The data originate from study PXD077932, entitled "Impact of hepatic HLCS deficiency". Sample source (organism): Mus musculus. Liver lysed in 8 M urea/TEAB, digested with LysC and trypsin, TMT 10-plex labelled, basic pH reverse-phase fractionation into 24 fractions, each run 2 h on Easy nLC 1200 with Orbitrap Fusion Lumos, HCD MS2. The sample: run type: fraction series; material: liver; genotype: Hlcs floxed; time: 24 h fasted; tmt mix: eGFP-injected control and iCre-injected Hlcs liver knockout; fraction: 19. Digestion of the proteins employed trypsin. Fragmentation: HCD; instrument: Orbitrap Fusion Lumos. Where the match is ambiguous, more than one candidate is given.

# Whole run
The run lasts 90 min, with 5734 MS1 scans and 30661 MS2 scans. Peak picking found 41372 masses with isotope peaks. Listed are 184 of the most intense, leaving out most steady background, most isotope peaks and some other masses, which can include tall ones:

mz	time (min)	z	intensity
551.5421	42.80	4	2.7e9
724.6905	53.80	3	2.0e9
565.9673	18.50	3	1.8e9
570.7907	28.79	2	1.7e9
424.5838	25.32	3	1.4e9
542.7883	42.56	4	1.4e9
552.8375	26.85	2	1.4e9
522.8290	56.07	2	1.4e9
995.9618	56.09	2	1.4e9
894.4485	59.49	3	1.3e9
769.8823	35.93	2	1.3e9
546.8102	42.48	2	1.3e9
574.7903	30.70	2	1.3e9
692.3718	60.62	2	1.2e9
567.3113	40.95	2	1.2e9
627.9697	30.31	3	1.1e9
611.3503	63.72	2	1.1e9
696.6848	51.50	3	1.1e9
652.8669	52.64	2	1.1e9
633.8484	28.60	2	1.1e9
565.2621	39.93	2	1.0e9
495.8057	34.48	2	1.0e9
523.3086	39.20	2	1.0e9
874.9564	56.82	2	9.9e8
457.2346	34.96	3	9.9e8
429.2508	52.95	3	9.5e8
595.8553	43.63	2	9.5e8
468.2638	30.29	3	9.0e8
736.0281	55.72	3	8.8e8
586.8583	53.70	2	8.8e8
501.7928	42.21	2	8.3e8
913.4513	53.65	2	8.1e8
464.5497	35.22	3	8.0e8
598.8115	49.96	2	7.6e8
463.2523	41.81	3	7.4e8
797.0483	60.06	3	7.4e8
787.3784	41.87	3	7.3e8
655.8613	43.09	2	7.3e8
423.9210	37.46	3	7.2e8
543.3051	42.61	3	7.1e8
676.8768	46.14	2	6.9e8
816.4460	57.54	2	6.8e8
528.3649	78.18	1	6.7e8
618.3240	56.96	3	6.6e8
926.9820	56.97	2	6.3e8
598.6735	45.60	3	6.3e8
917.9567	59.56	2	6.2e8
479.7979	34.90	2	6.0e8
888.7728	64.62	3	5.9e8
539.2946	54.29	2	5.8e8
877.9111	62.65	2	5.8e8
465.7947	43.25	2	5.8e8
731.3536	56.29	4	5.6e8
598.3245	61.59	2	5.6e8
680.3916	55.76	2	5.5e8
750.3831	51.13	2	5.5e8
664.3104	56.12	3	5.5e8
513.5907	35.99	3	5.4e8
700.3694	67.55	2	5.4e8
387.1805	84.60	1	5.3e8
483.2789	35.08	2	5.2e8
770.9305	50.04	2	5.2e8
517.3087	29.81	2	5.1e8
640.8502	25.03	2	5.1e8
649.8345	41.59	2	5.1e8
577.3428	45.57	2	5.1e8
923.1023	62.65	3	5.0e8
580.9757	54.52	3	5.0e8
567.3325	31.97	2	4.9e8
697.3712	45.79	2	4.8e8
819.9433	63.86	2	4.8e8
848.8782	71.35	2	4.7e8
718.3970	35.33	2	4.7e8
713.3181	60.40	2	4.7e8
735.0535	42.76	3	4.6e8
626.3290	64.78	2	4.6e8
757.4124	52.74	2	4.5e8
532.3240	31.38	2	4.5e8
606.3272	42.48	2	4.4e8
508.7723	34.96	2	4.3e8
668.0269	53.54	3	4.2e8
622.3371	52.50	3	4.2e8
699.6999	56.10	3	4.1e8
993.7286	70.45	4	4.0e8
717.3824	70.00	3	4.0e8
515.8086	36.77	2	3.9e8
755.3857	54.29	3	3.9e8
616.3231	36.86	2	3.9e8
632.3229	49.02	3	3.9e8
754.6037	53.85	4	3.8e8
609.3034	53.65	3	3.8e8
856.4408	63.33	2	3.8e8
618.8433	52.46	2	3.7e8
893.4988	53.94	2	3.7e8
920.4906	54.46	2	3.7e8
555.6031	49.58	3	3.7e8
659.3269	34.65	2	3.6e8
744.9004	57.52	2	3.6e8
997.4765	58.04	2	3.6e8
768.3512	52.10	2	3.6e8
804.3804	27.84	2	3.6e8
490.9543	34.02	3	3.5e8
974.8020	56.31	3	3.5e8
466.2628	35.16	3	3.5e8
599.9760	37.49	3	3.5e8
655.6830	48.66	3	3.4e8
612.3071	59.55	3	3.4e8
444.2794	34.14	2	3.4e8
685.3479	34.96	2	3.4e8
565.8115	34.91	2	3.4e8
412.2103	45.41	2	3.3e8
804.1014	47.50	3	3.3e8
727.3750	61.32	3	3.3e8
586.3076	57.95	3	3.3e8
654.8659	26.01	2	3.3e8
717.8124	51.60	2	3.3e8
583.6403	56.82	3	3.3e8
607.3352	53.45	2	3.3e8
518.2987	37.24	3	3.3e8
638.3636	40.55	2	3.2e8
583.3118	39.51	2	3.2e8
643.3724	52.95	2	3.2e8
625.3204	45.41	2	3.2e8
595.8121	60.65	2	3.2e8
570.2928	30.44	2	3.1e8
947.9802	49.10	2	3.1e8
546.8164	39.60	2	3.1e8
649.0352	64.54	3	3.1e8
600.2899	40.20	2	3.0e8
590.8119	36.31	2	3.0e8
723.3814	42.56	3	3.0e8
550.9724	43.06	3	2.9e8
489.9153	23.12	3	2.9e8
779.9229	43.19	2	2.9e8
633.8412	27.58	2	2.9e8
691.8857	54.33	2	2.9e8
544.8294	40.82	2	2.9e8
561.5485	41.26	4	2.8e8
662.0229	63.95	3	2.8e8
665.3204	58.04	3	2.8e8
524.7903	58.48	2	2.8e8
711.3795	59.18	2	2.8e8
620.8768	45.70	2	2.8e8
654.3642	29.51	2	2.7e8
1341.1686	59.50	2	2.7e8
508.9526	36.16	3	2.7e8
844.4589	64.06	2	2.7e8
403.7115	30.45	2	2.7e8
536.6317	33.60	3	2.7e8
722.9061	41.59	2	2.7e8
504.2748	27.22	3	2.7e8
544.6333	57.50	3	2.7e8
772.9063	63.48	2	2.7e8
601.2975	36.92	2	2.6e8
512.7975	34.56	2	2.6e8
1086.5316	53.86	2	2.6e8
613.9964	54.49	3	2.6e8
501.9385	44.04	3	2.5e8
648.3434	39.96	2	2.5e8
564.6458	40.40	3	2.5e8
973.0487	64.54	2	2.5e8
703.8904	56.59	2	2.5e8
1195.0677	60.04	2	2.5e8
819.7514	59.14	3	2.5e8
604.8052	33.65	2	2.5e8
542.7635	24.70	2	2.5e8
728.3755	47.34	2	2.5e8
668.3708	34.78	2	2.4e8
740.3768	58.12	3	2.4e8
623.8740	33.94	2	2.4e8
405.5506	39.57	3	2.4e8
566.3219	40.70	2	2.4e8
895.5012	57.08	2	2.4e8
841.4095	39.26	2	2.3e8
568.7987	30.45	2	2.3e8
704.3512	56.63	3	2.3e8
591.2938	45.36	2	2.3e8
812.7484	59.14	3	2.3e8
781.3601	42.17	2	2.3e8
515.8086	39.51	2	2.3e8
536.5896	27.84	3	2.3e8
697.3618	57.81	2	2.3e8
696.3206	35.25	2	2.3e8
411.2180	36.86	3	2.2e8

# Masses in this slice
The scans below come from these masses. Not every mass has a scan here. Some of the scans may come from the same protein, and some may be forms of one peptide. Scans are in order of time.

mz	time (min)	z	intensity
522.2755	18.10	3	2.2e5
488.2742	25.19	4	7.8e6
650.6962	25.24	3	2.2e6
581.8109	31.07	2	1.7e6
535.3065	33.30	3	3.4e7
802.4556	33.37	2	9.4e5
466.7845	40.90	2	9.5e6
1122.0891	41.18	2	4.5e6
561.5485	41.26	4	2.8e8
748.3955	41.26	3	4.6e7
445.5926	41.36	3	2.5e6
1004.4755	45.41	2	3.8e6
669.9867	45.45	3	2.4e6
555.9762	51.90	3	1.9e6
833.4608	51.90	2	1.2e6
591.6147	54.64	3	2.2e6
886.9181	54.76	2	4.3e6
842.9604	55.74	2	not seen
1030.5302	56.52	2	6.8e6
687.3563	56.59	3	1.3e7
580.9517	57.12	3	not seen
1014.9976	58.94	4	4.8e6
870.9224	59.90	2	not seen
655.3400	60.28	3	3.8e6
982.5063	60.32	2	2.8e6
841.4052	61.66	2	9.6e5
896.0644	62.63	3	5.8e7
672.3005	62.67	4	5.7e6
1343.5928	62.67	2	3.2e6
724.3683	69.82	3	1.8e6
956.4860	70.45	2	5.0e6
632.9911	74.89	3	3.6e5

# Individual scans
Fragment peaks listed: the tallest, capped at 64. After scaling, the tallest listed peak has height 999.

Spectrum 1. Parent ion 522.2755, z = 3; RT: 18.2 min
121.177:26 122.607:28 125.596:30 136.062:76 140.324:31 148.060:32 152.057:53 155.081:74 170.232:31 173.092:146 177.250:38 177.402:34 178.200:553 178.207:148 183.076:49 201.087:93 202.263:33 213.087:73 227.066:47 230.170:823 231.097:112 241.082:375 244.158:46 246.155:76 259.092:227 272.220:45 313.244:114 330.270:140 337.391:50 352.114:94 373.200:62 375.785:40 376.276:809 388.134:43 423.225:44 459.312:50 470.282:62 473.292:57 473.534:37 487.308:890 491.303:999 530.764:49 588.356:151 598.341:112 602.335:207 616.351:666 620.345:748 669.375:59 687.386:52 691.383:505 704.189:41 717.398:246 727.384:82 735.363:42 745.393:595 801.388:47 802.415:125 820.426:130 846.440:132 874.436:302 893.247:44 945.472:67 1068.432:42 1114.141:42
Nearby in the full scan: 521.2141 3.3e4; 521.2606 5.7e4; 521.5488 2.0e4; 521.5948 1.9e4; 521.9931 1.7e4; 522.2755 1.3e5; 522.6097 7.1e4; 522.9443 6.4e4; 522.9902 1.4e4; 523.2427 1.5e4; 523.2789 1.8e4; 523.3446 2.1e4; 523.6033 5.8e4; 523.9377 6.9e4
Sequence: K[+229.1629]EEEEAEDK[+229.1629] - 90% or [+229.1629]-KEEEEAEDK[+229.1629] - 5%
The site of the modification is ambiguous.
From: Calreticulin (Calr, P14211)
Labelled peaks for the first candidate:
internal-EA-CO	173.09
internal-EA-H2O	183.08
internal-EA	201.09
whole tag	230.17
internal-EE-CO	231.10
internal-EE-H2O	241.08
b2²⁺	244.16
y2²⁺	246.16
internal-EE	259.09
a1	330.27
b4²⁺	373.20
y1	376.28
internal-EEE	388.13
a2	459.31
b2-NH3	470.28
y2-H2O	473.29
b2	487.31
y2	491.30
a3	588.36
b3-H2O	598.34
y3-H2O	602.34
b3	616.35
y3	620.35
y4	691.38
a4	717.40
b4-H2O	727.38
b4	745.39
y5-H2O	802.42
y5	820.43
a5	846.44
b5	874.44
b6	945.47

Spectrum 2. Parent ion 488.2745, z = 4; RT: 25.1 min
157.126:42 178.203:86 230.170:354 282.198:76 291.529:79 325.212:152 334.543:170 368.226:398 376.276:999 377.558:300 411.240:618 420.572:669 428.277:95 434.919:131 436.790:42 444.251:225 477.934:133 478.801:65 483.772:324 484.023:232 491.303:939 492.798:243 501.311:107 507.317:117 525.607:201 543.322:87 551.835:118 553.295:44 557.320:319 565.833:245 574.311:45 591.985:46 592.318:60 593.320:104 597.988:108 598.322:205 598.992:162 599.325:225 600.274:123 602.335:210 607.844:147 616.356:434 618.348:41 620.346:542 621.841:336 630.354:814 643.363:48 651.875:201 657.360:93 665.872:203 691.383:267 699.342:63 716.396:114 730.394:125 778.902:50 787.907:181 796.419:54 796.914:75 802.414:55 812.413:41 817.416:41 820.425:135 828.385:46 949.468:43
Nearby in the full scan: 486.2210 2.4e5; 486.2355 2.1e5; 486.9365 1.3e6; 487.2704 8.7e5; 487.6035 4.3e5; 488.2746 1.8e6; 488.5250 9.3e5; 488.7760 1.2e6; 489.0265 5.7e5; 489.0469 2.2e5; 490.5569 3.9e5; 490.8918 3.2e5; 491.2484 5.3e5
Against scan 1, the neutral mass is about 385.26 Da heavier. Recurring here: that scan's y1, y2, y3, y4 and y5. Shifted by that mass, divided by the ion's charge: scan 1's b2²⁺ to 436.79 (b3²⁺ here), b4²⁺ to 565.83 (b5²⁺ here).
Sequence: [+229.1629]-RK[+229.1629]EEEEAEDK[+229.1629] - 99%
From: Calreticulin (Calr, P14211)
Labelled peaks:
whole tag	230.17
b3³⁺	291.53
b4³⁺	334.54
y1	376.28
b5³⁺	377.56
b6³⁺	420.57
b3-NH3²⁺	428.28
b3²⁺	436.79
b7³⁺	444.25
parent-H2O⁴⁺	483.77
parent-NH3⁴⁺	484.02
y2	491.30
b4-NH3²⁺	492.80
b4²⁺	501.31
b9³⁺	525.61
b5-NH3²⁺	557.32
b5²⁺	565.83
y3-H2O	602.34
y3	620.35
b6-NH3²⁺	621.84
b6²⁺	630.35
b7-NH3²⁺	657.36
b7²⁺	665.87
y4	691.38
b8²⁺	730.39
b9-H2O²⁺	778.90
b9²⁺	787.91
y5-H2O	802.41
y5	820.43
y6	949.47

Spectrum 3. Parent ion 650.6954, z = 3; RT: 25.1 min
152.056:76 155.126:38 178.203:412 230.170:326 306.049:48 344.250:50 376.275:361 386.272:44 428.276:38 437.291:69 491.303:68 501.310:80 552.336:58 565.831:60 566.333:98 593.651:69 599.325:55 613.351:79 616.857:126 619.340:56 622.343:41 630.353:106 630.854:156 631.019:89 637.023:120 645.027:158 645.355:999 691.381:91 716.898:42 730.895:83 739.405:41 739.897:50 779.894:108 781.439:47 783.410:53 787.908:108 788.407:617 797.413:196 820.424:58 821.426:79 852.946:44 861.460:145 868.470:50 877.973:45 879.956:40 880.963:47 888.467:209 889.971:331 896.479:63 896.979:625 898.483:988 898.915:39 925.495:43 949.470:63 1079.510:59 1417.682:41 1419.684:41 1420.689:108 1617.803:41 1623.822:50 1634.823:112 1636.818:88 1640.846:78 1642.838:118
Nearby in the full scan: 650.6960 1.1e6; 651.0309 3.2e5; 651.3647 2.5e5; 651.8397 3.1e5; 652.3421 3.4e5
Same neutral mass as scan 2, at another charge and at about the same time. Shared peaks include that scan's b5²⁺, b6²⁺, b9²⁺, y1, y2, y4, y5 and y6.
Sequence: [+229.1629]-RK[+229.1629]EEEEAEDK[+229.1629] - 90%
From: Calreticulin (Calr, P14211)
Labelled peaks:
whole tag	230.17
y1	376.28
b1	386.27
b3-NH3²⁺	428.28
y2	491.30
b4²⁺	501.31
b5²⁺	565.83
b6²⁺	630.35
b6²⁺ isotope	630.85
parent-NH3³⁺	645.03
y4	691.38
b9²⁺	787.91
y5	820.42
y6	949.47

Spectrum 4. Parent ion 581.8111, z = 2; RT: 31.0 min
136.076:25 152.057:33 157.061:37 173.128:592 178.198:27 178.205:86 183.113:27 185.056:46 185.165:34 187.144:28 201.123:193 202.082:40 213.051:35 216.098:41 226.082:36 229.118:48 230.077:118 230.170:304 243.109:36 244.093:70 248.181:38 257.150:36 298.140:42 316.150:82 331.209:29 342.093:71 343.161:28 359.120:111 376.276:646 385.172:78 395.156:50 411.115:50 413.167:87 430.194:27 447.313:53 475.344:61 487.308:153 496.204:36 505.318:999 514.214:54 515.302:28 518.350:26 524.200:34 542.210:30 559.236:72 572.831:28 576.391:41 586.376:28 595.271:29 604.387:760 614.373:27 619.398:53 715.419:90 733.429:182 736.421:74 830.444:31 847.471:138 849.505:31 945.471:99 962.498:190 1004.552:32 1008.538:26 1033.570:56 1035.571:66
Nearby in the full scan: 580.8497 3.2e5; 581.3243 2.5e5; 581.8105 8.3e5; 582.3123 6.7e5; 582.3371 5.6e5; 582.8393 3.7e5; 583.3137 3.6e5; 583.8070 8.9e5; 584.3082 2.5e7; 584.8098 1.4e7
Sequence: SLDNEVEK[+229.1629] - 99%
From: Nostrin (Nostrin, Q6WKZ7)
Labelled peaks:
a2	173.13
b2-H2O	183.11
b2	201.12
internal-DN-CO	202.08
internal-NE-CO	216.10
internal-NE-H2O	226.08
internal-LD	229.12
internal-DN	230.08
whole tag	230.17
internal-NE	244.09
b3-H2O	298.14
b3	316.15
internal-LDN	343.16
internal-DNE	359.12
y1	376.28
b4-NH3	413.17
b4	430.19
y2-H2O	487.31
y2	505.32
b5-NH3	542.21
b5	559.24
y3-H2O	586.38
y3	604.39
y4-H2O	715.42
y4	733.43
y5-NH3	830.44
y5	847.47
y6-NH3	945.47
y6	962.50

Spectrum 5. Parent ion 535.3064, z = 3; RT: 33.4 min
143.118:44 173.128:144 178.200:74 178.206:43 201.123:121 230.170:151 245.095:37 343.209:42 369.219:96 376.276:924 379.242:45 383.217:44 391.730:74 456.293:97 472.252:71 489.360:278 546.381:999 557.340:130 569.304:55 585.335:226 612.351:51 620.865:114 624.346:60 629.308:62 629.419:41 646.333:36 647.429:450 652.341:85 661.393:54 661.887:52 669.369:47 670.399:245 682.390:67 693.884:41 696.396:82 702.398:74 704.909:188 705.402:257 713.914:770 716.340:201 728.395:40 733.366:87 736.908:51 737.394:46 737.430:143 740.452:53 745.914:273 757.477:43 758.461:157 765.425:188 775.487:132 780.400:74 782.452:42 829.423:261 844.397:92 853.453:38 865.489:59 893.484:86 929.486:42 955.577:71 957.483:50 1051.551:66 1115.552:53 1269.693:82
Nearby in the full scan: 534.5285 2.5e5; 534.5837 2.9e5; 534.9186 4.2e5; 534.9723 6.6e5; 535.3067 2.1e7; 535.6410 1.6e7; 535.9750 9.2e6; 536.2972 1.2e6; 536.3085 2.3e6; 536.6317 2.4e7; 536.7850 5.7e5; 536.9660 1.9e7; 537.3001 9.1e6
Sequence: ISVREPM[+15.9949]QTGIK[+229.1629] - 98%
From: ATP synthase F(1) complex subunit alpha, mitochondrial (Atp5f1a, Q03265)
Labelled peaks:
a2	173.13
b2	201.12
whole tag	230.17
internal-PM[+15.9949]	245.10
internal-SVR	343.21
y1	376.28
y5-H2O²⁺	379.24
b4	456.29
internal-SVRE	472.25
y2	489.36
y3	546.38
a5	557.34
b5	585.34
y4-H2O	629.42
y4	647.43
y10-CH4SO²⁺	670.40
b6	682.39
y10-NH3²⁺	693.88
y10²⁺	702.40
y11-CH4SO²⁺	713.91
y11-H2O²⁺	736.91
y11-NH3²⁺	737.39
y11²⁺	745.91
y5-H2O	757.48
y5-NH3	758.46
b7-CH4SO	765.43
y5	775.49
b7	829.42
b8-CH4SO	893.48
a8	929.49
y7-CH4SO	955.58
b8	957.48
b10-CH4SO	1051.55
b10	1115.55

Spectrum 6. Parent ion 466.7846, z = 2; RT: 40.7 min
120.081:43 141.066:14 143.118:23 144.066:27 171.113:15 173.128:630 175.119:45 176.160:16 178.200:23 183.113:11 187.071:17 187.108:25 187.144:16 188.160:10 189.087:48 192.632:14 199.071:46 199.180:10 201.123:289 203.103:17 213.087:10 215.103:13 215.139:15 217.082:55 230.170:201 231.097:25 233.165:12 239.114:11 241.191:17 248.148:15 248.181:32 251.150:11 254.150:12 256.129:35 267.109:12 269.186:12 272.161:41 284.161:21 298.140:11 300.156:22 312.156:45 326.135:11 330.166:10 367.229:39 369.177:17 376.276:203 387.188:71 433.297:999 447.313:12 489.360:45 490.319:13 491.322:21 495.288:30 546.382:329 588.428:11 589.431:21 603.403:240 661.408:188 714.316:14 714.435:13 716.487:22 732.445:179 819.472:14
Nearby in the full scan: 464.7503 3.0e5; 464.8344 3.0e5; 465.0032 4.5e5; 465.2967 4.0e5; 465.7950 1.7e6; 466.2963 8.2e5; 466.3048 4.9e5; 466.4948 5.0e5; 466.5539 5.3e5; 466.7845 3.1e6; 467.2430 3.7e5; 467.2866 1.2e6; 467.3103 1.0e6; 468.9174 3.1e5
Sequence: LSADVAK[+229.1629] - 99%
From: Dystonin (Dst, Q91ZU6)
Labelled peaks:
internal-VA-CO	143.12
internal-VA	171.11
a2	173.13
b2-H2O	183.11
internal-AD	187.07
internal-DV-CO	187.11
b2	201.12
internal-DV	215.10
whole tag	230.17
b3-H2O	254.15
b3	272.16
b4-H2O	369.18
y1	376.28
b4	387.19
y2	447.31
y3	546.38
y4	661.41
y5-H2O	714.44
y5	732.45
y6	819.47

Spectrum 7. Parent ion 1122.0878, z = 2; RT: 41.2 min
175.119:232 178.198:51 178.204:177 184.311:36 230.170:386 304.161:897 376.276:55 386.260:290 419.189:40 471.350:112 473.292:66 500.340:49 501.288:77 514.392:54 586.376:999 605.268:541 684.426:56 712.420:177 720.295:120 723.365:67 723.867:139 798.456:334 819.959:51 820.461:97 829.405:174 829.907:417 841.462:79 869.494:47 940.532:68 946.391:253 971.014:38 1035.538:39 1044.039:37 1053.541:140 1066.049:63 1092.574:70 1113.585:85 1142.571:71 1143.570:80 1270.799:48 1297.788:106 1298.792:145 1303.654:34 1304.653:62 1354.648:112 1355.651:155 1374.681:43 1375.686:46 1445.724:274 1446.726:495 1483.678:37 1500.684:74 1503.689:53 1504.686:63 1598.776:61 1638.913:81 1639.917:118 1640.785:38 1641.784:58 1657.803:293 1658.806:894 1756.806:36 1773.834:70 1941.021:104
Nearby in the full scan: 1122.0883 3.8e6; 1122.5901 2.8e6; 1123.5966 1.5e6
Sequence: IK[+229.1629]DPDAAK[+229.1629]PEDWDER - 99%
From: Calreticulin (Calr, P14211)
Labelled peaks:
y1	175.12
whole tag	230.17
y2	304.16
y3	419.19
b2	471.35
internal-K[+229.1629]D	473.29
internal-AAK[+229.1629]	500.34
b3	586.38
y4	605.27
internal-PDAAK[+229.1629]	712.42
y5	720.30
y10²⁺	723.37
b5	798.46
b11²⁺	819.96
b11²⁺ isotope	820.46
y12²⁺	829.41
b6	869.49
b7	940.53
y7	946.39
parent-NH3²⁺	1113.59
b8	1297.79
b8 isotope	1298.79
y8	1303.65
y9	1374.68
y9 isotope	1375.69
y10	1445.72
b11	1638.91
b11 isotope	1639.92
y12-NH3	1640.79
y12-NH3 isotope	1641.78
y12	1657.80

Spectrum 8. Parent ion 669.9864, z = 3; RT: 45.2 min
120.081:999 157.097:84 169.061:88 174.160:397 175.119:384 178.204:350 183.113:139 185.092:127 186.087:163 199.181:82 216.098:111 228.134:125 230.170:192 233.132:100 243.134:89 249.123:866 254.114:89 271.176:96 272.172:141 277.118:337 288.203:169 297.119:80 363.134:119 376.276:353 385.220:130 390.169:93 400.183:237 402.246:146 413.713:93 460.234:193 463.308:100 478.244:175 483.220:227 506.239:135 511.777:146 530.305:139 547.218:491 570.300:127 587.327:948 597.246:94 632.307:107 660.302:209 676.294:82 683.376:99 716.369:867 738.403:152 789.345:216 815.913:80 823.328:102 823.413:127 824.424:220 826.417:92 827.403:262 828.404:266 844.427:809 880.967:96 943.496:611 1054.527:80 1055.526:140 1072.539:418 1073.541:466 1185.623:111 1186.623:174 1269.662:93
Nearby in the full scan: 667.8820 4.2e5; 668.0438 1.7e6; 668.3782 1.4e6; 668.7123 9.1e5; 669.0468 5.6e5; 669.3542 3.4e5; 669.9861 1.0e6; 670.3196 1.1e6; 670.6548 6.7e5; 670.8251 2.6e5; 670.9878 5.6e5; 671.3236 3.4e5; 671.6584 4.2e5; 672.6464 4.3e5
Sequence: FEPSSQM[+15.9949]IEVQEGQNLR - 98%
From: BOS complex subunit NOMO1 (Nomo1, Q6GQT9)
Labelled peaks:
F immonium	120.08
internal-PS-CO	157.10
y1	175.12
internal-PS	185.09
internal-GQ	186.09
internal-SQ	216.10
internal-VQ	228.13
internal-IE	243.13
a2	249.12
y2-NH3	271.18
b2	277.12
y2	288.20
internal-SQM[+15.9949]	363.13
y3-NH3	385.22
internal-M[+15.9949]IE	390.17
internal-PSSQ	400.18
y3	402.25
y7-H2O²⁺	413.71
y4	530.31
internal-PSSQM[+15.9949]	547.22
y5-NH3	570.30
y5	587.33
internal-PSSQM[+15.9949]I	660.30
b6	676.29
y6	716.37
b7	823.33
y7-H2O	826.42
y7-NH3	827.40
y7-NH3 isotope	828.40
y7	844.43
y8	943.50
y9-H2O	1054.53
y9	1072.54
y9 isotope	1073.54
y10	1185.62

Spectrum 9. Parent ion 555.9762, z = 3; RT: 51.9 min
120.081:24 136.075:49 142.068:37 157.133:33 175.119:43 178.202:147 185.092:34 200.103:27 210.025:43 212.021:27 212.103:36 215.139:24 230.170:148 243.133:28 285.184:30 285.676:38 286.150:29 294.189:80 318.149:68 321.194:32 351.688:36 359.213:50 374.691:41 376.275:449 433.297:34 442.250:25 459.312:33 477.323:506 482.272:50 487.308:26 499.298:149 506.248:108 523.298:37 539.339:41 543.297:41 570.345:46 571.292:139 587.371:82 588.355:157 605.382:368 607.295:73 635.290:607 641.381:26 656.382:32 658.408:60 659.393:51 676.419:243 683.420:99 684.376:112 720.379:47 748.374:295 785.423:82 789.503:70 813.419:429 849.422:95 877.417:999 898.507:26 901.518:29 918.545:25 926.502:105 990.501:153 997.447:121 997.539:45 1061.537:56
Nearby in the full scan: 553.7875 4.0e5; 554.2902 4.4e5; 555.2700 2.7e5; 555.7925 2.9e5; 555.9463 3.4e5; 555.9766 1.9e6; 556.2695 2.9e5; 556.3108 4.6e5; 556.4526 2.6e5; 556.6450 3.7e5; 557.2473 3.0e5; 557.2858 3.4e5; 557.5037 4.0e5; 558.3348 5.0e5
Sequence: [+229.1629]-EM[+15.9949]ELELAQTK[+229.1629] - 99%
From: Rab GTPase-activating protein 1 (Rabgap1, A2AWA9) (or a close relative)
Labelled peaks:
internal-AQ	200.10
internal-EL-CO	215.14
whole tag	230.17
internal-EL	243.13
y3-H2O²⁺	294.19
b1	359.21
y1	376.28
b2-CH4SO	442.25
y2-H2O	459.31
y2	477.32
b2	506.25
b3-CH4SO	571.29
y3-H2O	587.37
y3-NH3	588.36
y3	605.38
a3	607.30
b3	635.29
y4-H2O	658.41
y4-NH3	659.39
y4	676.42
b4-CH4SO	684.38
a4	720.38
b4	748.37
y5	789.50
b5-CH4SO	813.42
a5	849.42
b5	877.42
y6-NH3	901.52
y6	918.55
b6-CH4SO	926.50
b6	990.50
b7-CH4SO	997.54
b7	1061.54

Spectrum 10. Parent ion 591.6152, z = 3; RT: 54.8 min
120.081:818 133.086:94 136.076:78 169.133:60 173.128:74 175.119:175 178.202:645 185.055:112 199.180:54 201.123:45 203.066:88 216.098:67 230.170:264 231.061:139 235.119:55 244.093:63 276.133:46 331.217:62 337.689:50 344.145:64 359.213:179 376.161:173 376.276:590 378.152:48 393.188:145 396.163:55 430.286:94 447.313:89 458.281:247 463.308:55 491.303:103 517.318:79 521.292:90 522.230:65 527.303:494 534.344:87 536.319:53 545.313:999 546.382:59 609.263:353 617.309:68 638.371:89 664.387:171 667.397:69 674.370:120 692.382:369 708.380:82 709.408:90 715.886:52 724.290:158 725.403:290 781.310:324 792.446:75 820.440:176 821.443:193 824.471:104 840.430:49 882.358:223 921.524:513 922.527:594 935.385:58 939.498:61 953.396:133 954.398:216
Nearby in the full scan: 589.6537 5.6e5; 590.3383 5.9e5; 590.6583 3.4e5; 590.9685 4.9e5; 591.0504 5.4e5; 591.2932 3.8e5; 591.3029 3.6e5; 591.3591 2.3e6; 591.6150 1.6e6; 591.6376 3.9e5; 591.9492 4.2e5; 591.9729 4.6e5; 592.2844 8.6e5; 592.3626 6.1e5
Sequence: [+229.1629]-EVSFQATGDSEW[+31.9898]R - 90%
From: Complement component 1 Q subcomponent-binding protein, mitochondrial (C1qbp, O35658)
Labelled peaks:
F immonium	120.08
y1	175.12
internal-DS-H2O	185.06
internal-DS	203.07
whole tag	230.17
internal-FQ	276.13
a1	331.22
b1	359.21
y2-NH3	376.16
y2	393.19
a2	430.29
b2	458.28
a3	517.32
y3	522.23
b3-H2O	527.30
b3	545.31
y4	609.26
a4	664.39
b4-H2O	674.37
b4	692.38
y5	724.29
y6	781.31
a5	792.45
b5	820.44
y7	882.36
y8-H2O	935.39
y8	953.40

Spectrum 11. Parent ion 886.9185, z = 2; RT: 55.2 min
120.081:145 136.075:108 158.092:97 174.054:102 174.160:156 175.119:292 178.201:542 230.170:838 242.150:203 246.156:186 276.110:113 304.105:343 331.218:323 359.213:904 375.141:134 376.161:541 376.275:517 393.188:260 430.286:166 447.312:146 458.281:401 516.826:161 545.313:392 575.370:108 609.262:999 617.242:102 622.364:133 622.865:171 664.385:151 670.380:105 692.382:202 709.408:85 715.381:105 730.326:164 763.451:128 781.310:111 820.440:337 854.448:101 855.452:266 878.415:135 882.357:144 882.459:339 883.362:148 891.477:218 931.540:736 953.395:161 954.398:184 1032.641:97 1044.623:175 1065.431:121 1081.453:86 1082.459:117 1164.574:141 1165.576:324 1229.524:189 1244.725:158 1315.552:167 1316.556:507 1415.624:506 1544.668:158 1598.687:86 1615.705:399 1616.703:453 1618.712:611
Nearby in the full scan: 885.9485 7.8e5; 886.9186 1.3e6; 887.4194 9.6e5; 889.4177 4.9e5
The same neutral mass as scan 10, in a different charge state and at about the same time. Shared peaks include that scan's b4, b5, y1, y2, y4, y6, y7 and y8.
Sequence: [+229.1629]-EVSFQATGDSEW[+31.9898]R - 90%
From: Complement component 1 Q subcomponent-binding protein, mitochondrial (C1qbp, O35658)
Labelled peaks:
F immonium	120.08
y1-NH3	158.09
y1	175.12
whole tag	230.17
a1	331.22
b1	359.21
y2-NH3	376.16
y2	393.19
a2	430.29
b2	458.28
b3	545.31
y4	609.26
a4	664.39
b4	692.38
y6	781.31
b5	820.44
y7	882.36
y7 isotope	883.36
b6	891.48
y8	953.40
y8 isotope	954.40
y9	1081.45
b9	1164.57
y11	1315.55

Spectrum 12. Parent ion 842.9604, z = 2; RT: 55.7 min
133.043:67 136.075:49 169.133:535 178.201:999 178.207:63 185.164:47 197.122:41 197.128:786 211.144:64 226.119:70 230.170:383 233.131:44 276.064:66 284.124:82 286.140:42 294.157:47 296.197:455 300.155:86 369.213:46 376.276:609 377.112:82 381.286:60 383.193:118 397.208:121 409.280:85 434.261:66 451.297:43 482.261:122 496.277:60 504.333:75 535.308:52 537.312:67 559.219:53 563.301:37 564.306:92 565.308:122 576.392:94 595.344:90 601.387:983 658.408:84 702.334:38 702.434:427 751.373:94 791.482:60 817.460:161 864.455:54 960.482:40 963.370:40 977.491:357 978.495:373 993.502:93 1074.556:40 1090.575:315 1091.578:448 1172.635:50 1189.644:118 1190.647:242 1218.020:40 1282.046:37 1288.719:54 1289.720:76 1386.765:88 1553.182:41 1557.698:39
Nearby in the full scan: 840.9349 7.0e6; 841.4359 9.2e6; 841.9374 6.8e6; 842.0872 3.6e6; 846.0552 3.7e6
Sequence: ADIPVVIC[+57.0215]DTPQK[+229.1629] - 99%
From: Long-chain-fatty-acid--CoA ligase 5 (Acsl5, Q8JZR0)
Labelled peaks:
C(cam) immonium	133.04
whole tag	230.17
internal-PVV	296.20
b3	300.16
a4	369.21
y1	376.28
internal-C[+57.0215]DT	377.11
b4	397.21
internal-IPVV	409.28
b5	496.28
y2	504.33
b6	595.34
y3	601.39
y4	702.43
y5	817.46
y6	977.49
y6 isotope	978.50
y7	1090.58
y8	1189.64
y9	1288.72
y9 isotope	1289.72

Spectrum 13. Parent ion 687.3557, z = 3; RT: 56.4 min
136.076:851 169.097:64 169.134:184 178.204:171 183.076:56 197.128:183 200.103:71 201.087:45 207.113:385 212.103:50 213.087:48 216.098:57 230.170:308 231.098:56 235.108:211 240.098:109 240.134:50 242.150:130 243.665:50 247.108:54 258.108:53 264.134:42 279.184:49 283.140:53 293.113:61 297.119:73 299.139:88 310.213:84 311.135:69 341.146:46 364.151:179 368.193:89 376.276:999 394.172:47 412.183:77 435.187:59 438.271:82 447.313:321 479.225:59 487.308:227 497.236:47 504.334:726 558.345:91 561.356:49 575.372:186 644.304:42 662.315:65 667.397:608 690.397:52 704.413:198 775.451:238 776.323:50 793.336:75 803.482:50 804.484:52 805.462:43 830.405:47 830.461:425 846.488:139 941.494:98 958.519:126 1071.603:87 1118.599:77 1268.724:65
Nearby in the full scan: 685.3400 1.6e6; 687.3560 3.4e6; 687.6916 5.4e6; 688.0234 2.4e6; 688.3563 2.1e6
Sequence: AYEAQTEPVLQYYQK[+229.1629] - 99%
From: GTP:AMP phosphotransferase AK3, mitochondrial (Ak3, Q9WTP7)
Labelled peaks:
Y immonium	136.08
internal-PV-CO	169.13
internal-EA-H2O	183.08
internal-PV	197.13
internal-AQ	200.10
internal-EA	201.09
a2	207.11
internal-TE-H2O	213.09
whole tag	230.17
internal-TE	231.10
b2	235.11
internal-LQ	242.15
internal-YE	293.11
internal-PVL	310.21
b3	364.15
y1	376.28
b4	435.19
internal-PVLQ	438.27
y2-NH3	487.31
y2	504.33
y3	667.40
b7	793.34
y4	830.46
y5-NH3	941.49
y5	958.52
y6	1071.60

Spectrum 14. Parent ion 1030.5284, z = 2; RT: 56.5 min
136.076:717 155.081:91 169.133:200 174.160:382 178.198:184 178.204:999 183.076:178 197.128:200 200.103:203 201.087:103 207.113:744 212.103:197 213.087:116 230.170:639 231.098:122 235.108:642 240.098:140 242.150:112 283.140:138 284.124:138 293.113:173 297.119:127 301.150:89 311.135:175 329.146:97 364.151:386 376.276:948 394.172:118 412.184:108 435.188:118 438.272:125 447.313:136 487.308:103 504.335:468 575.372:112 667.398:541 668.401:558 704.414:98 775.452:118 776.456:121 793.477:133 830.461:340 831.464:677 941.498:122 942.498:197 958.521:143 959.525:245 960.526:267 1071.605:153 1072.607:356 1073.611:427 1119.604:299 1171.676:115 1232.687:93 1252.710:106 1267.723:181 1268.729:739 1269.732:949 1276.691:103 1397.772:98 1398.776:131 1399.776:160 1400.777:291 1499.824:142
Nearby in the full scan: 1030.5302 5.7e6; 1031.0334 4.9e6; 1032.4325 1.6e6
The same neutral mass as scan 13, in a different charge state and at about the same time. The peaks in common include scan 13's b3, b4, y1, y2, y3, y4, y5 and y6.
Sequence: AYEAQTEPVLQYYQK[+229.1629] - 99%
From: GTP:AMP phosphotransferase AK3, mitochondrial (Ak3, Q9WTP7)
Labelled peaks:
Y immonium	136.08
a2	207.11
whole tag	230.17
b2	235.11
internal-AQT-H2O	283.14
internal-AQT	301.15
internal-EAQ-H2O	311.14
internal-EAQ	329.15
b3	364.15
y1	376.28
b4	435.19
internal-PVLQ	438.27
y2-NH3	487.31
y2	504.34
y3	667.40
y4	830.46
y5-NH3	941.50
y5	958.52
y6	1071.61
y8	1267.72

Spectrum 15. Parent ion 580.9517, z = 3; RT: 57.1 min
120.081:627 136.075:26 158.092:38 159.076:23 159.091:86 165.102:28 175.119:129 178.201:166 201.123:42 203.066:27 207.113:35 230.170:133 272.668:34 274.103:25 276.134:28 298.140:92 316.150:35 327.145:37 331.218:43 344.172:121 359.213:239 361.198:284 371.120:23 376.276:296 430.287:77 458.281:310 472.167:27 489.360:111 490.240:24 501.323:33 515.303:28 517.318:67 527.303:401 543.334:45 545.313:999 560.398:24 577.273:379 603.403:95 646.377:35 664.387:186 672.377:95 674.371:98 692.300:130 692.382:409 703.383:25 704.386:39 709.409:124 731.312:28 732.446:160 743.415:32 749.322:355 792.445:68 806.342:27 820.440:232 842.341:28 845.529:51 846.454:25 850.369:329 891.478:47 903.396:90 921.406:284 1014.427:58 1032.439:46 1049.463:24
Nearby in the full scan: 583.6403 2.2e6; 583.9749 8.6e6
Compared with scan 11, the neutral mass is about 31.99 Da lighter. Recurring here: that scan's b1, b2, b3, b4, b5, b6 and y1. Moved by the same mass: that scan's y2 to 361.20, y4 to 577.27, y6 to 749.32, y7 to 850.37, y8 to 921.41.
Sequence: [+229.1629]-EVSFQATGDSEWR - 99%
From: Complement component 1 Q subcomponent-binding protein, mitochondrial (C1qbp, O35658)
Labelled peaks:
F immonium	120.08
y1-NH3	158.09
internal-TG	159.08
W immonium	159.09
y1	175.12
internal-DS	203.07
whole tag	230.17
internal-TGD	274.10
internal-FQ	276.13
a1	331.22
y2-NH3	344.17
b1	359.21
y2	361.20
a2	430.29
b2	458.28
y3	490.24
a3	517.32
b3-H2O	527.30
b3	545.31
y4	577.27
a4	664.39
b4-H2O	674.37
y5	692.30
b4	692.38
y6-H2O	731.31
y6	749.32
a5	792.45
b5	820.44
y7	850.37
b6	891.48
y8-H2O	903.40
y8	921.41
y9-NH3	1032.44
y9	1049.46

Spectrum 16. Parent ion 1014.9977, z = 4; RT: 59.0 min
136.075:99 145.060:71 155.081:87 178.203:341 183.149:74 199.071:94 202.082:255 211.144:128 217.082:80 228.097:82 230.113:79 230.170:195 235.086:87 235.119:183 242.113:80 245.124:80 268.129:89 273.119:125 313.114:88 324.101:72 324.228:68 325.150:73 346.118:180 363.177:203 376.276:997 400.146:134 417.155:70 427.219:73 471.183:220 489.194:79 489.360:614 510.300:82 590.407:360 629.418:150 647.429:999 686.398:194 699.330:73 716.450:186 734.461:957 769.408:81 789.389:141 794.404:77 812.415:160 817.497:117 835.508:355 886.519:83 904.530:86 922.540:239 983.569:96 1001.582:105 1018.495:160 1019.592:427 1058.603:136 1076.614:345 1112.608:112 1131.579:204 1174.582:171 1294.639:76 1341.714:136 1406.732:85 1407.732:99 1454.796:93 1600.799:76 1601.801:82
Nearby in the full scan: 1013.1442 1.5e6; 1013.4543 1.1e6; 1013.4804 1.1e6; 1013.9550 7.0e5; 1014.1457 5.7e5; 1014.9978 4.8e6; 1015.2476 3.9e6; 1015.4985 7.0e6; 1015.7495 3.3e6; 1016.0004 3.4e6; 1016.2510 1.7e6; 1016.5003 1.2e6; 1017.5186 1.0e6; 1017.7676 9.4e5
Sequence: SGGASEPLLPHQPSLETQLYC[+57.0215]GQAEGGSEGPSTSGTLK[+229.1629] - 90%
From: Band 3 anion transport protein (Slc4a1, P04919)
Labelled peaks:
Y immonium	136.08
b2	145.06
internal-GP	155.08
internal-PL-CO	183.15
internal-SE-H2O	199.07
b3	202.08
internal-PL	211.14
internal-SE	217.08
internal-TQ	230.11
whole tag	230.17
internal-PH	235.12
internal-GPS	242.11
a4	245.12
b4	273.12
internal-YC[+57.0215]	324.10
internal-PLL	324.23
internal-C[+57.0215]GQ	346.12
internal-PHQ	363.18
y1	376.28
internal-C[+57.0215]GQA	417.16
internal-SEPL	427.22
b6-H2O	471.18
b6	489.19
y2	489.36
y8²⁺	510.30
y3	590.41
y4-H2O	629.42
y4	647.43
internal-PLLPHQ	686.40
b8	699.33
y5-H2O	716.45
y5	734.46
b9-H2O	794.40
b9	812.42
y6-H2O	817.50
y6	835.51
y7-H2O	904.53
y7	922.54
y8-H2O	1001.58
y8	1019.59
y9-H2O	1058.60
y9	1076.61
b12	1174.58
y13	1406.73
y13 isotope	1407.73
b16	1600.80
b16 isotope	1601.80

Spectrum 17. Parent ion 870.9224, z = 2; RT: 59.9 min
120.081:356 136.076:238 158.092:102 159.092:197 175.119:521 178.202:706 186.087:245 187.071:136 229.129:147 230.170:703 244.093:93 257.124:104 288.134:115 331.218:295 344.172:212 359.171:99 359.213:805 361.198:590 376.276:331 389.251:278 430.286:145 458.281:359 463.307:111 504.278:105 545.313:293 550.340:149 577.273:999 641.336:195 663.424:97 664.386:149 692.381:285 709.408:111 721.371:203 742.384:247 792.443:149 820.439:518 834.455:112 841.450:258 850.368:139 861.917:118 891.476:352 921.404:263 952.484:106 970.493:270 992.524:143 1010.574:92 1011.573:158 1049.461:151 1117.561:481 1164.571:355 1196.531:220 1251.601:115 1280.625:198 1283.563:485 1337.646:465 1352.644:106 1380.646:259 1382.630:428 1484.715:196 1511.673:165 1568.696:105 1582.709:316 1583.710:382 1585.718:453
The same neutral mass as scan 15, at another charge, but 3 min later. Shared peaks include that scan's b5, b6, y1, y2, y4, y7, y8 and y9.
Sequence: [+229.1629]-EVSFQATGDSEWR - 99%
From: Complement component 1 Q subcomponent-binding protein, mitochondrial (C1qbp, O35658)
Labelled peaks:
F immonium	120.08
y1-NH3	158.09
W immonium	159.09
y1	175.12
whole tag	230.17
a1	331.22
y2-NH3	344.17
b1	359.21
y2	361.20
a2	430.29
b2	458.28
b3	545.31
y4	577.27
a4	664.39
b4	692.38
a5	792.44
b5	820.44
y7	850.37
parent-H2O²⁺	861.92
b6	891.48
y8	921.40
b7	992.52
y9	1049.46
b9	1164.57
y10	1196.53
b10	1251.60
y11	1283.56
a11	1352.64
b11	1380.65
y12	1382.63

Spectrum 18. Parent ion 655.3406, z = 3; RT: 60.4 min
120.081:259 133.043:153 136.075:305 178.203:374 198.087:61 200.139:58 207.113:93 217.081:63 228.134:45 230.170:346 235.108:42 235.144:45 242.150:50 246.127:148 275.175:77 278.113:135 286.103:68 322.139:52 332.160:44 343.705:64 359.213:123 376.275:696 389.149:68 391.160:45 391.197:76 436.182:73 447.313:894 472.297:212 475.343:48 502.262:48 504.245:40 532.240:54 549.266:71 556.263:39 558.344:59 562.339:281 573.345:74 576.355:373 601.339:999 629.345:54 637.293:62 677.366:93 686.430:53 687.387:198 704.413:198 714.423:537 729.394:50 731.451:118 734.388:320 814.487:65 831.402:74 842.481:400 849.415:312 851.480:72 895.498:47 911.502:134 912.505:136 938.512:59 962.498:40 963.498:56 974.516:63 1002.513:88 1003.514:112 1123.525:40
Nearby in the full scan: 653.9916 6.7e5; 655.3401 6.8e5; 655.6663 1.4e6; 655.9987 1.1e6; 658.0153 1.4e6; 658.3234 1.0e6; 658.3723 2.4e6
Sequence: [+229.1629]-ELELQC[+57.0215]LDGDDAK[+229.1629] - 99%
From: Band 3 anion transport protein (Slc4a1, P04919)
Labelled peaks:
C(cam) immonium	133.04
whole tag	230.17
internal-LQ	242.15
b1	359.21
y1	376.28
internal-C[+57.0215]LD	389.15
y2	447.31
b2	472.30
y3	562.34
a3	573.35
b3	601.34
y4	677.37
a4	686.43
b4	714.42
y5	734.39
a5	814.49
y6-H2O	831.40
b5	842.48
y6	849.42
y7	962.50
a6	974.52
b6	1002.51

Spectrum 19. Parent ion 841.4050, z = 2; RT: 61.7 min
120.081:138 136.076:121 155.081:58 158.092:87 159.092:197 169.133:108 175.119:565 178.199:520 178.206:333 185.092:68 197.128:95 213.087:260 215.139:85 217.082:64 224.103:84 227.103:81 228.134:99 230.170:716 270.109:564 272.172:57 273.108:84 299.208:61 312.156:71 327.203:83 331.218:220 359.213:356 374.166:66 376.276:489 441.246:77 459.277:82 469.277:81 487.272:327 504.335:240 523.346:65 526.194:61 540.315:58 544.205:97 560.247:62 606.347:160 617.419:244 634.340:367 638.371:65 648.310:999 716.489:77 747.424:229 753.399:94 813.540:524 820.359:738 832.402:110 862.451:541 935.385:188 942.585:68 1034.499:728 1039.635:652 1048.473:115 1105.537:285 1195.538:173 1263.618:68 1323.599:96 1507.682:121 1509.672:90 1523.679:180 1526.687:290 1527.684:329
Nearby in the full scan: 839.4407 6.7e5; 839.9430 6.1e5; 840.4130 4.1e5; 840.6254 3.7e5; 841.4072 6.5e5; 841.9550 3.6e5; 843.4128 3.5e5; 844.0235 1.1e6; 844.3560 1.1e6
Sequence: [+229.1629]-EQFLDGDAWTN[+0.9840]R - 98%
From: Calreticulin (Calr, P14211)
Labelled peaks:
F immonium	120.08
y1-NH3	158.09
W immonium	159.09
y1	175.12
internal-TN[+0.9840]	217.08
whole tag	230.17
a1	331.22
b1	359.21
y3-NH3	374.17
a2	459.28
b2	487.27
y4-NH3	560.25
a3	606.35
b3	634.34
y5	648.31
b4	747.42
y7	820.36
parent-H2O²⁺	832.40
b5	862.45
y8	935.39
b7	1034.50
y9	1048.47
b8	1105.54
y10	1195.54
y11	1323.60
b11	1507.68

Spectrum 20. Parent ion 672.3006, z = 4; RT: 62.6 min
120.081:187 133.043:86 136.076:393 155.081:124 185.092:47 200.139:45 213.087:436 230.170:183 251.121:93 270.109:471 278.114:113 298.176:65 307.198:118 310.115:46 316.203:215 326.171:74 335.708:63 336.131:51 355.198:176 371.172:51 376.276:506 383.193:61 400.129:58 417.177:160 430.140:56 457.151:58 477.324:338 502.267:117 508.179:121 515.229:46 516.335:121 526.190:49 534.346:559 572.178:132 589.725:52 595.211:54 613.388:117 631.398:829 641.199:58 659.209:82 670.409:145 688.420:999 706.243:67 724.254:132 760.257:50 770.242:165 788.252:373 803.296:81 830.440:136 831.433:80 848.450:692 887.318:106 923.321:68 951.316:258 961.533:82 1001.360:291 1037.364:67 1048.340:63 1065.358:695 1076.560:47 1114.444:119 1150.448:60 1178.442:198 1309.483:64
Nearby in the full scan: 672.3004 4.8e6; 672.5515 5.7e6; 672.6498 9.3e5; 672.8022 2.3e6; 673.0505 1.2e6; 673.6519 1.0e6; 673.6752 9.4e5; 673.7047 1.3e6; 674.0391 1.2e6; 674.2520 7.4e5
Sequence: DM[+15.9949]HGDSEYNIMFGPDIC[+57.0215]GPGTK[+229.1629] - 95% or DMH[+15.9949]GDSEYNIMFGPDIC[+57.0215]GPGTK[+229.1629] - 5%
The site of the modification is ambiguous.
From: Calreticulin (Calr, P14211)
Labelled peaks for the first candidate:
F immonium	120.08
C(cam) immonium	133.04
Y immonium	136.08
internal-GP	155.08
internal-PD-CO	185.09
internal-PD	213.09
whole tag	230.17
internal-GPD	270.11
internal-YN	278.11
y4-H2O²⁺	307.20
internal-HGD	310.12
y4²⁺	316.20
internal-PDI	326.17
y5-H2O²⁺	335.71
b3-CH4SO	336.13
y1	376.28
internal-GPDI	383.19
b3	400.13
internal-FGPD	417.18
b4	457.15
y2	477.32
b5-CH4SO	508.18
y3-H2O	516.34
y3	534.35
b5	572.18
b10²⁺	589.73
b6-CH4SO	595.21
y4-H2O	613.39
y4	631.40
b6-H2O	641.20
b6	659.21
y5-H2O	670.41
y5	688.42
b7-CH4SO	724.25
a7	760.26
b7-H2O	770.24
b7	788.25
y6-H2O	830.44
y6	848.45
b8-CH4SO	887.32
a8	923.32
b8	951.32
y7	961.53
b9-CH4SO	1001.36
a9	1037.36
b9-NH3	1048.34
b9	1065.36
y8	1076.56
b10-CH4SO	1114.44
a10	1150.45
b10	1178.44
b11	1309.48

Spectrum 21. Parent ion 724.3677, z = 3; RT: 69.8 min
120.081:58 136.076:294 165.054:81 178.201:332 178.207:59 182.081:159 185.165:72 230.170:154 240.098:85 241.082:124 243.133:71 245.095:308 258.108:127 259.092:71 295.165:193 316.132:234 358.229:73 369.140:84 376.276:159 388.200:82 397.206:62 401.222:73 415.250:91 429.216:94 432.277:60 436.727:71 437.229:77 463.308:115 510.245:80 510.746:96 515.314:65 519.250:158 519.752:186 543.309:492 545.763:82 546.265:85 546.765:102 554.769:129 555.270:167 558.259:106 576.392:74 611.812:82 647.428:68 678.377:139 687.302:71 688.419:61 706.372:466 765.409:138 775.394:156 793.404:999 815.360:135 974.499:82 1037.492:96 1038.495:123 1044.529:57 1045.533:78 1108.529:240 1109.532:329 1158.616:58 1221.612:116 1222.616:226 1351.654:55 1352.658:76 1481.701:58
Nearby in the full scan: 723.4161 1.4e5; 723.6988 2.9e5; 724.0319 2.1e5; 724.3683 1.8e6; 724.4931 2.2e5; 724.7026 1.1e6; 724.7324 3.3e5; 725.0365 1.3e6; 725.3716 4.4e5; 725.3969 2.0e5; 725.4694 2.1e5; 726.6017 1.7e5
Sequence: [+229.1629]-QGQYSPM[+15.9949]AIEEQVAVIY - 95%
From: ATP synthase F(1) complex subunit alpha, mitochondrial (Atp5f1a, Q03265)
Labelled peaks:
Y immonium	136.08
y1	182.08
whole tag	230.17
y2	295.17
internal-PM[+15.9949]A	316.13
b1	358.23
b2	415.25
internal-PM[+15.9949]AI	429.22
a3	515.31
b3	543.31
internal-PM[+15.9949]AIE	558.26
a4	678.38
internal-PM[+15.9949]AIEE	687.30
b4	706.37
a5	765.41
b5-H2O	775.39
b5	793.40
b7	1037.49
b7 isotope	1038.50
b8-CH4SO	1044.53
b8	1108.53
b8 isotope	1109.53
b9	1221.61

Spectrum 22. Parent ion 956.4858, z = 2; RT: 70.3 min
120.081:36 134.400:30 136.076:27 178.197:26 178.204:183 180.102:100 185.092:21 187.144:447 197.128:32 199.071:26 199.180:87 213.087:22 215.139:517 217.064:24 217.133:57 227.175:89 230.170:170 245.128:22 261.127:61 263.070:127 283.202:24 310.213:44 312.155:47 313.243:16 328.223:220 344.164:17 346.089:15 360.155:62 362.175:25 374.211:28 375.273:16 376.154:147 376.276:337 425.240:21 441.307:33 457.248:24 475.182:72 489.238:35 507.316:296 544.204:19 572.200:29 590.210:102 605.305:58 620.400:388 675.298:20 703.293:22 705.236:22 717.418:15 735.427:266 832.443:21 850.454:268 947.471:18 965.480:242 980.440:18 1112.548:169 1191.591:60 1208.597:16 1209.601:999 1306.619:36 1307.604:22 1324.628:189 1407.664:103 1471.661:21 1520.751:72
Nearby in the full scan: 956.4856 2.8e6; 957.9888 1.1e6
Sequence: TIILM[+15.9949]DPFDDDLMK[+229.1629] - 99%
From: Long-chain-fatty-acid--CoA ligase 5 (Acsl5, Q8JZR0)
Labelled peaks:
F immonium	120.08
internal-DP-CO	185.09
a2	187.14
b2-H2O	197.13
internal-II-CO	199.18
internal-DP	213.09
b2	215.14
internal-PF-CO	217.13
internal-II	227.18
whole tag	230.17
internal-PF	245.13
internal-LM[+15.9949]	261.13
internal-M[+15.9949]D	263.07
b3-H2O	310.21
b3	328.22
internal-DDD	346.09
internal-DPF	360.16
internal-ILM[+15.9949]	374.21
internal-LM[+15.9949]D	376.15
y1	376.28
b4	441.31
internal-DPFD	475.18
internal-ILM[+15.9949]D	489.24
y2	507.32
internal-PFDDD	590.21
y8²⁺	605.31
y3	620.40
internal-PFDDDL	703.29
y4-H2O	717.42
y4	735.43
y5-H2O	832.44
y5	850.45
y6	965.48
y7	1112.55
y8-H2O	1191.59
y8	1209.60
y9-H2O	1306.62
y9-NH3	1307.60
y9	1324.63
y10-CH4SO	1407.66
y10	1471.66
y11-CH4SO	1520.75

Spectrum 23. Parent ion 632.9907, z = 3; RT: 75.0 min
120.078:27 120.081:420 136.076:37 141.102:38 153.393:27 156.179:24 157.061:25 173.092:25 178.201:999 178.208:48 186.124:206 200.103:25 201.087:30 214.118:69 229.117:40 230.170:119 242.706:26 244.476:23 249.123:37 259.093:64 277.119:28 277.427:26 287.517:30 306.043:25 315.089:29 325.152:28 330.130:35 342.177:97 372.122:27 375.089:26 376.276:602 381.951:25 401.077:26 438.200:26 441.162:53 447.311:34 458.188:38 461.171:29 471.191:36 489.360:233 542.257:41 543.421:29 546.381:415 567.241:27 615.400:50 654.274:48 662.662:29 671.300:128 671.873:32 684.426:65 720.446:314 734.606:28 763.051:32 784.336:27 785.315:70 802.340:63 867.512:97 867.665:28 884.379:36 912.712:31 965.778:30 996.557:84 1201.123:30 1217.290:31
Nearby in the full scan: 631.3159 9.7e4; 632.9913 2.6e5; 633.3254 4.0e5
Sequence: NVQAEEMVEFSSGLK[+229.1629] - 99%
From: ATP synthase F(1) complex subunit alpha, mitochondrial (Atp5f1a, Q03265)
Labelled peaks:
F immonium	120.08
internal-AE-CO	173.09
a2	186.12
internal-QA	200.10
internal-AE	201.09
b2	214.12
internal-VE	229.12
whole tag	230.17
internal-EF-CO	249.12
internal-EE	259.09
internal-EF	277.12
b3-NH3	325.15
internal-AEE	330.13
b3	342.18
y1	376.28
internal-QAEE	458.19
internal-AEEM	461.17
y2	489.36
b5	542.26
y3	546.38
y4-H2O	615.40
b6-NH3	654.27
b6	671.30
y5	720.45
b7-H2O	784.34
b7-NH3	785.32
b7	802.34
y6	867.51
b8-NH3	884.38
y7	996.56

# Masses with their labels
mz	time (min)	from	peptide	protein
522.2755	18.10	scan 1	K[+229.1629]EEEEAEDK[+229.1629] (site uncertain)	Calr
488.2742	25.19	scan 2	[+229.1629]-RK[+229.1629]EEEEAEDK[+229.1629]	Calr
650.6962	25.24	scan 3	[+229.1629]-RK[+229.1629]EEEEAEDK[+229.1629]	Calr
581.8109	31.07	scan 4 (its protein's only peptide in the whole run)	SLDNEVEK[+229.1629]	Nostrin (rests on one peptide)
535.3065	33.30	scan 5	ISVREPM[+15.9949]QTGIK[+229.1629]	Atp5f1a
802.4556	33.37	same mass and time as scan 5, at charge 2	ISVREPM[+15.9949]QTGIK[+229.1629]	Atp5f1a
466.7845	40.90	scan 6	LSADVAK[+229.1629]	Dst
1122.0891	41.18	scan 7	IK[+229.1629]DPDAAK[+229.1629]PEDWDER	Calr
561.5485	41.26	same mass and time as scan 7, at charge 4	IK[+229.1629]DPDAAK[+229.1629]PEDWDER	Calr
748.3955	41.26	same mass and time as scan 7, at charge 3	IK[+229.1629]DPDAAK[+229.1629]PEDWDER	Calr
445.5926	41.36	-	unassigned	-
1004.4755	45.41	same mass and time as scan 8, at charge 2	FEPSSQM[+15.9949]IEVQEGQNLR	Nomo1
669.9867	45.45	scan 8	FEPSSQM[+15.9949]IEVQEGQNLR	Nomo1
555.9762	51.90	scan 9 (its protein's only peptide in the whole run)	[+229.1629]-EM[+15.9949]ELELAQTK[+229.1629]	Rabgap1 (or a close relative) (rests on one peptide)
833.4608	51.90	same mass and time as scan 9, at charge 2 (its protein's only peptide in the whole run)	[+229.1629]-EM[+15.9949]ELELAQTK[+229.1629]	Rabgap1 (or a close relative) (rests on one peptide)
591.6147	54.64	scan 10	[+229.1629]-EVSFQATGDSEW[+31.9898]R	C1qbp
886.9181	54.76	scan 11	[+229.1629]-EVSFQATGDSEW[+31.9898]R	C1qbp
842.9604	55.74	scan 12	ADIPVVIC[+57.0215]DTPQK[+229.1629]	Acsl5
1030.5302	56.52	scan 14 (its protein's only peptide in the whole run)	AYEAQTEPVLQYYQK[+229.1629]	Ak3 (rests on one peptide)
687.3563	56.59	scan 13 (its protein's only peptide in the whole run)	AYEAQTEPVLQYYQK[+229.1629]	Ak3 (rests on one peptide)
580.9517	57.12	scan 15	[+229.1629]-EVSFQATGDSEWR	C1qbp
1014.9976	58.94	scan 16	SGGASEPLLPHQPSLETQLYC[+57.0215]GQAEGGSEGPSTSGTLK[+229.1629]	Slc4a1
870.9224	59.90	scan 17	[+229.1629]-EVSFQATGDSEWR	C1qbp
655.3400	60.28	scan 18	[+229.1629]-ELELQC[+57.0215]LDGDDAK[+229.1629]	Slc4a1
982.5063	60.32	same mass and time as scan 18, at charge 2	[+229.1629]-ELELQC[+57.0215]LDGDDAK[+229.1629]	Slc4a1
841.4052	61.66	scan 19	[+229.1629]-EQFLDGDAWTN[+0.9840]R	Calr
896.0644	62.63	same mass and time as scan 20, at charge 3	DM[+15.9949]HGDSEYNIMFGPDIC[+57.0215]GPGTK[+229.1629] (site uncertain)	Calr
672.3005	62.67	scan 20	DM[+15.9949]HGDSEYNIMFGPDIC[+57.0215]GPGTK[+229.1629] (site uncertain)	Calr
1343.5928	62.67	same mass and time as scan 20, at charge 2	DM[+15.9949]HGDSEYNIMFGPDIC[+57.0215]GPGTK[+229.1629] (site uncertain)	Calr
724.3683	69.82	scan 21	[+229.1629]-QGQYSPM[+15.9949]AIEEQVAVIY	Atp5f1a
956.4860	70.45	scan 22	TIILM[+15.9949]DPFDDDLMK[+229.1629]	Acsl5
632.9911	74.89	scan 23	NVQAEEMVEFSSGLK[+229.1629]	Atp5f1a

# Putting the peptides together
- Scans 1, 2, 3, 7, 19 and 20: 5 peptides of Calreticulin (Calr, P14211). These scans cover residues 25-36, 121-142, 208-222 and 376-385 of its 416 residues.
- Scans 5, 21 and 23: 3 peptides of ATP synthase F(1) complex subunit alpha, mitochondrial (Atp5f1a, Q03265). These scans cover residues 89-103, 183-194 and 473-489 of its 553 residues.
- Scans 12 and 22: 2 peptides of Long-chain-fatty-acid--CoA ligase 5 (Acsl5, Q8JZR0). These scans cover residues 178-190 and 208-221 of its 683 residues.
- Scans 16 and 18: 2 peptides of Band 3 anion transport protein (Slc4a1, P04919). These scans cover residues 195-232 and 898-910 of its 929 residues.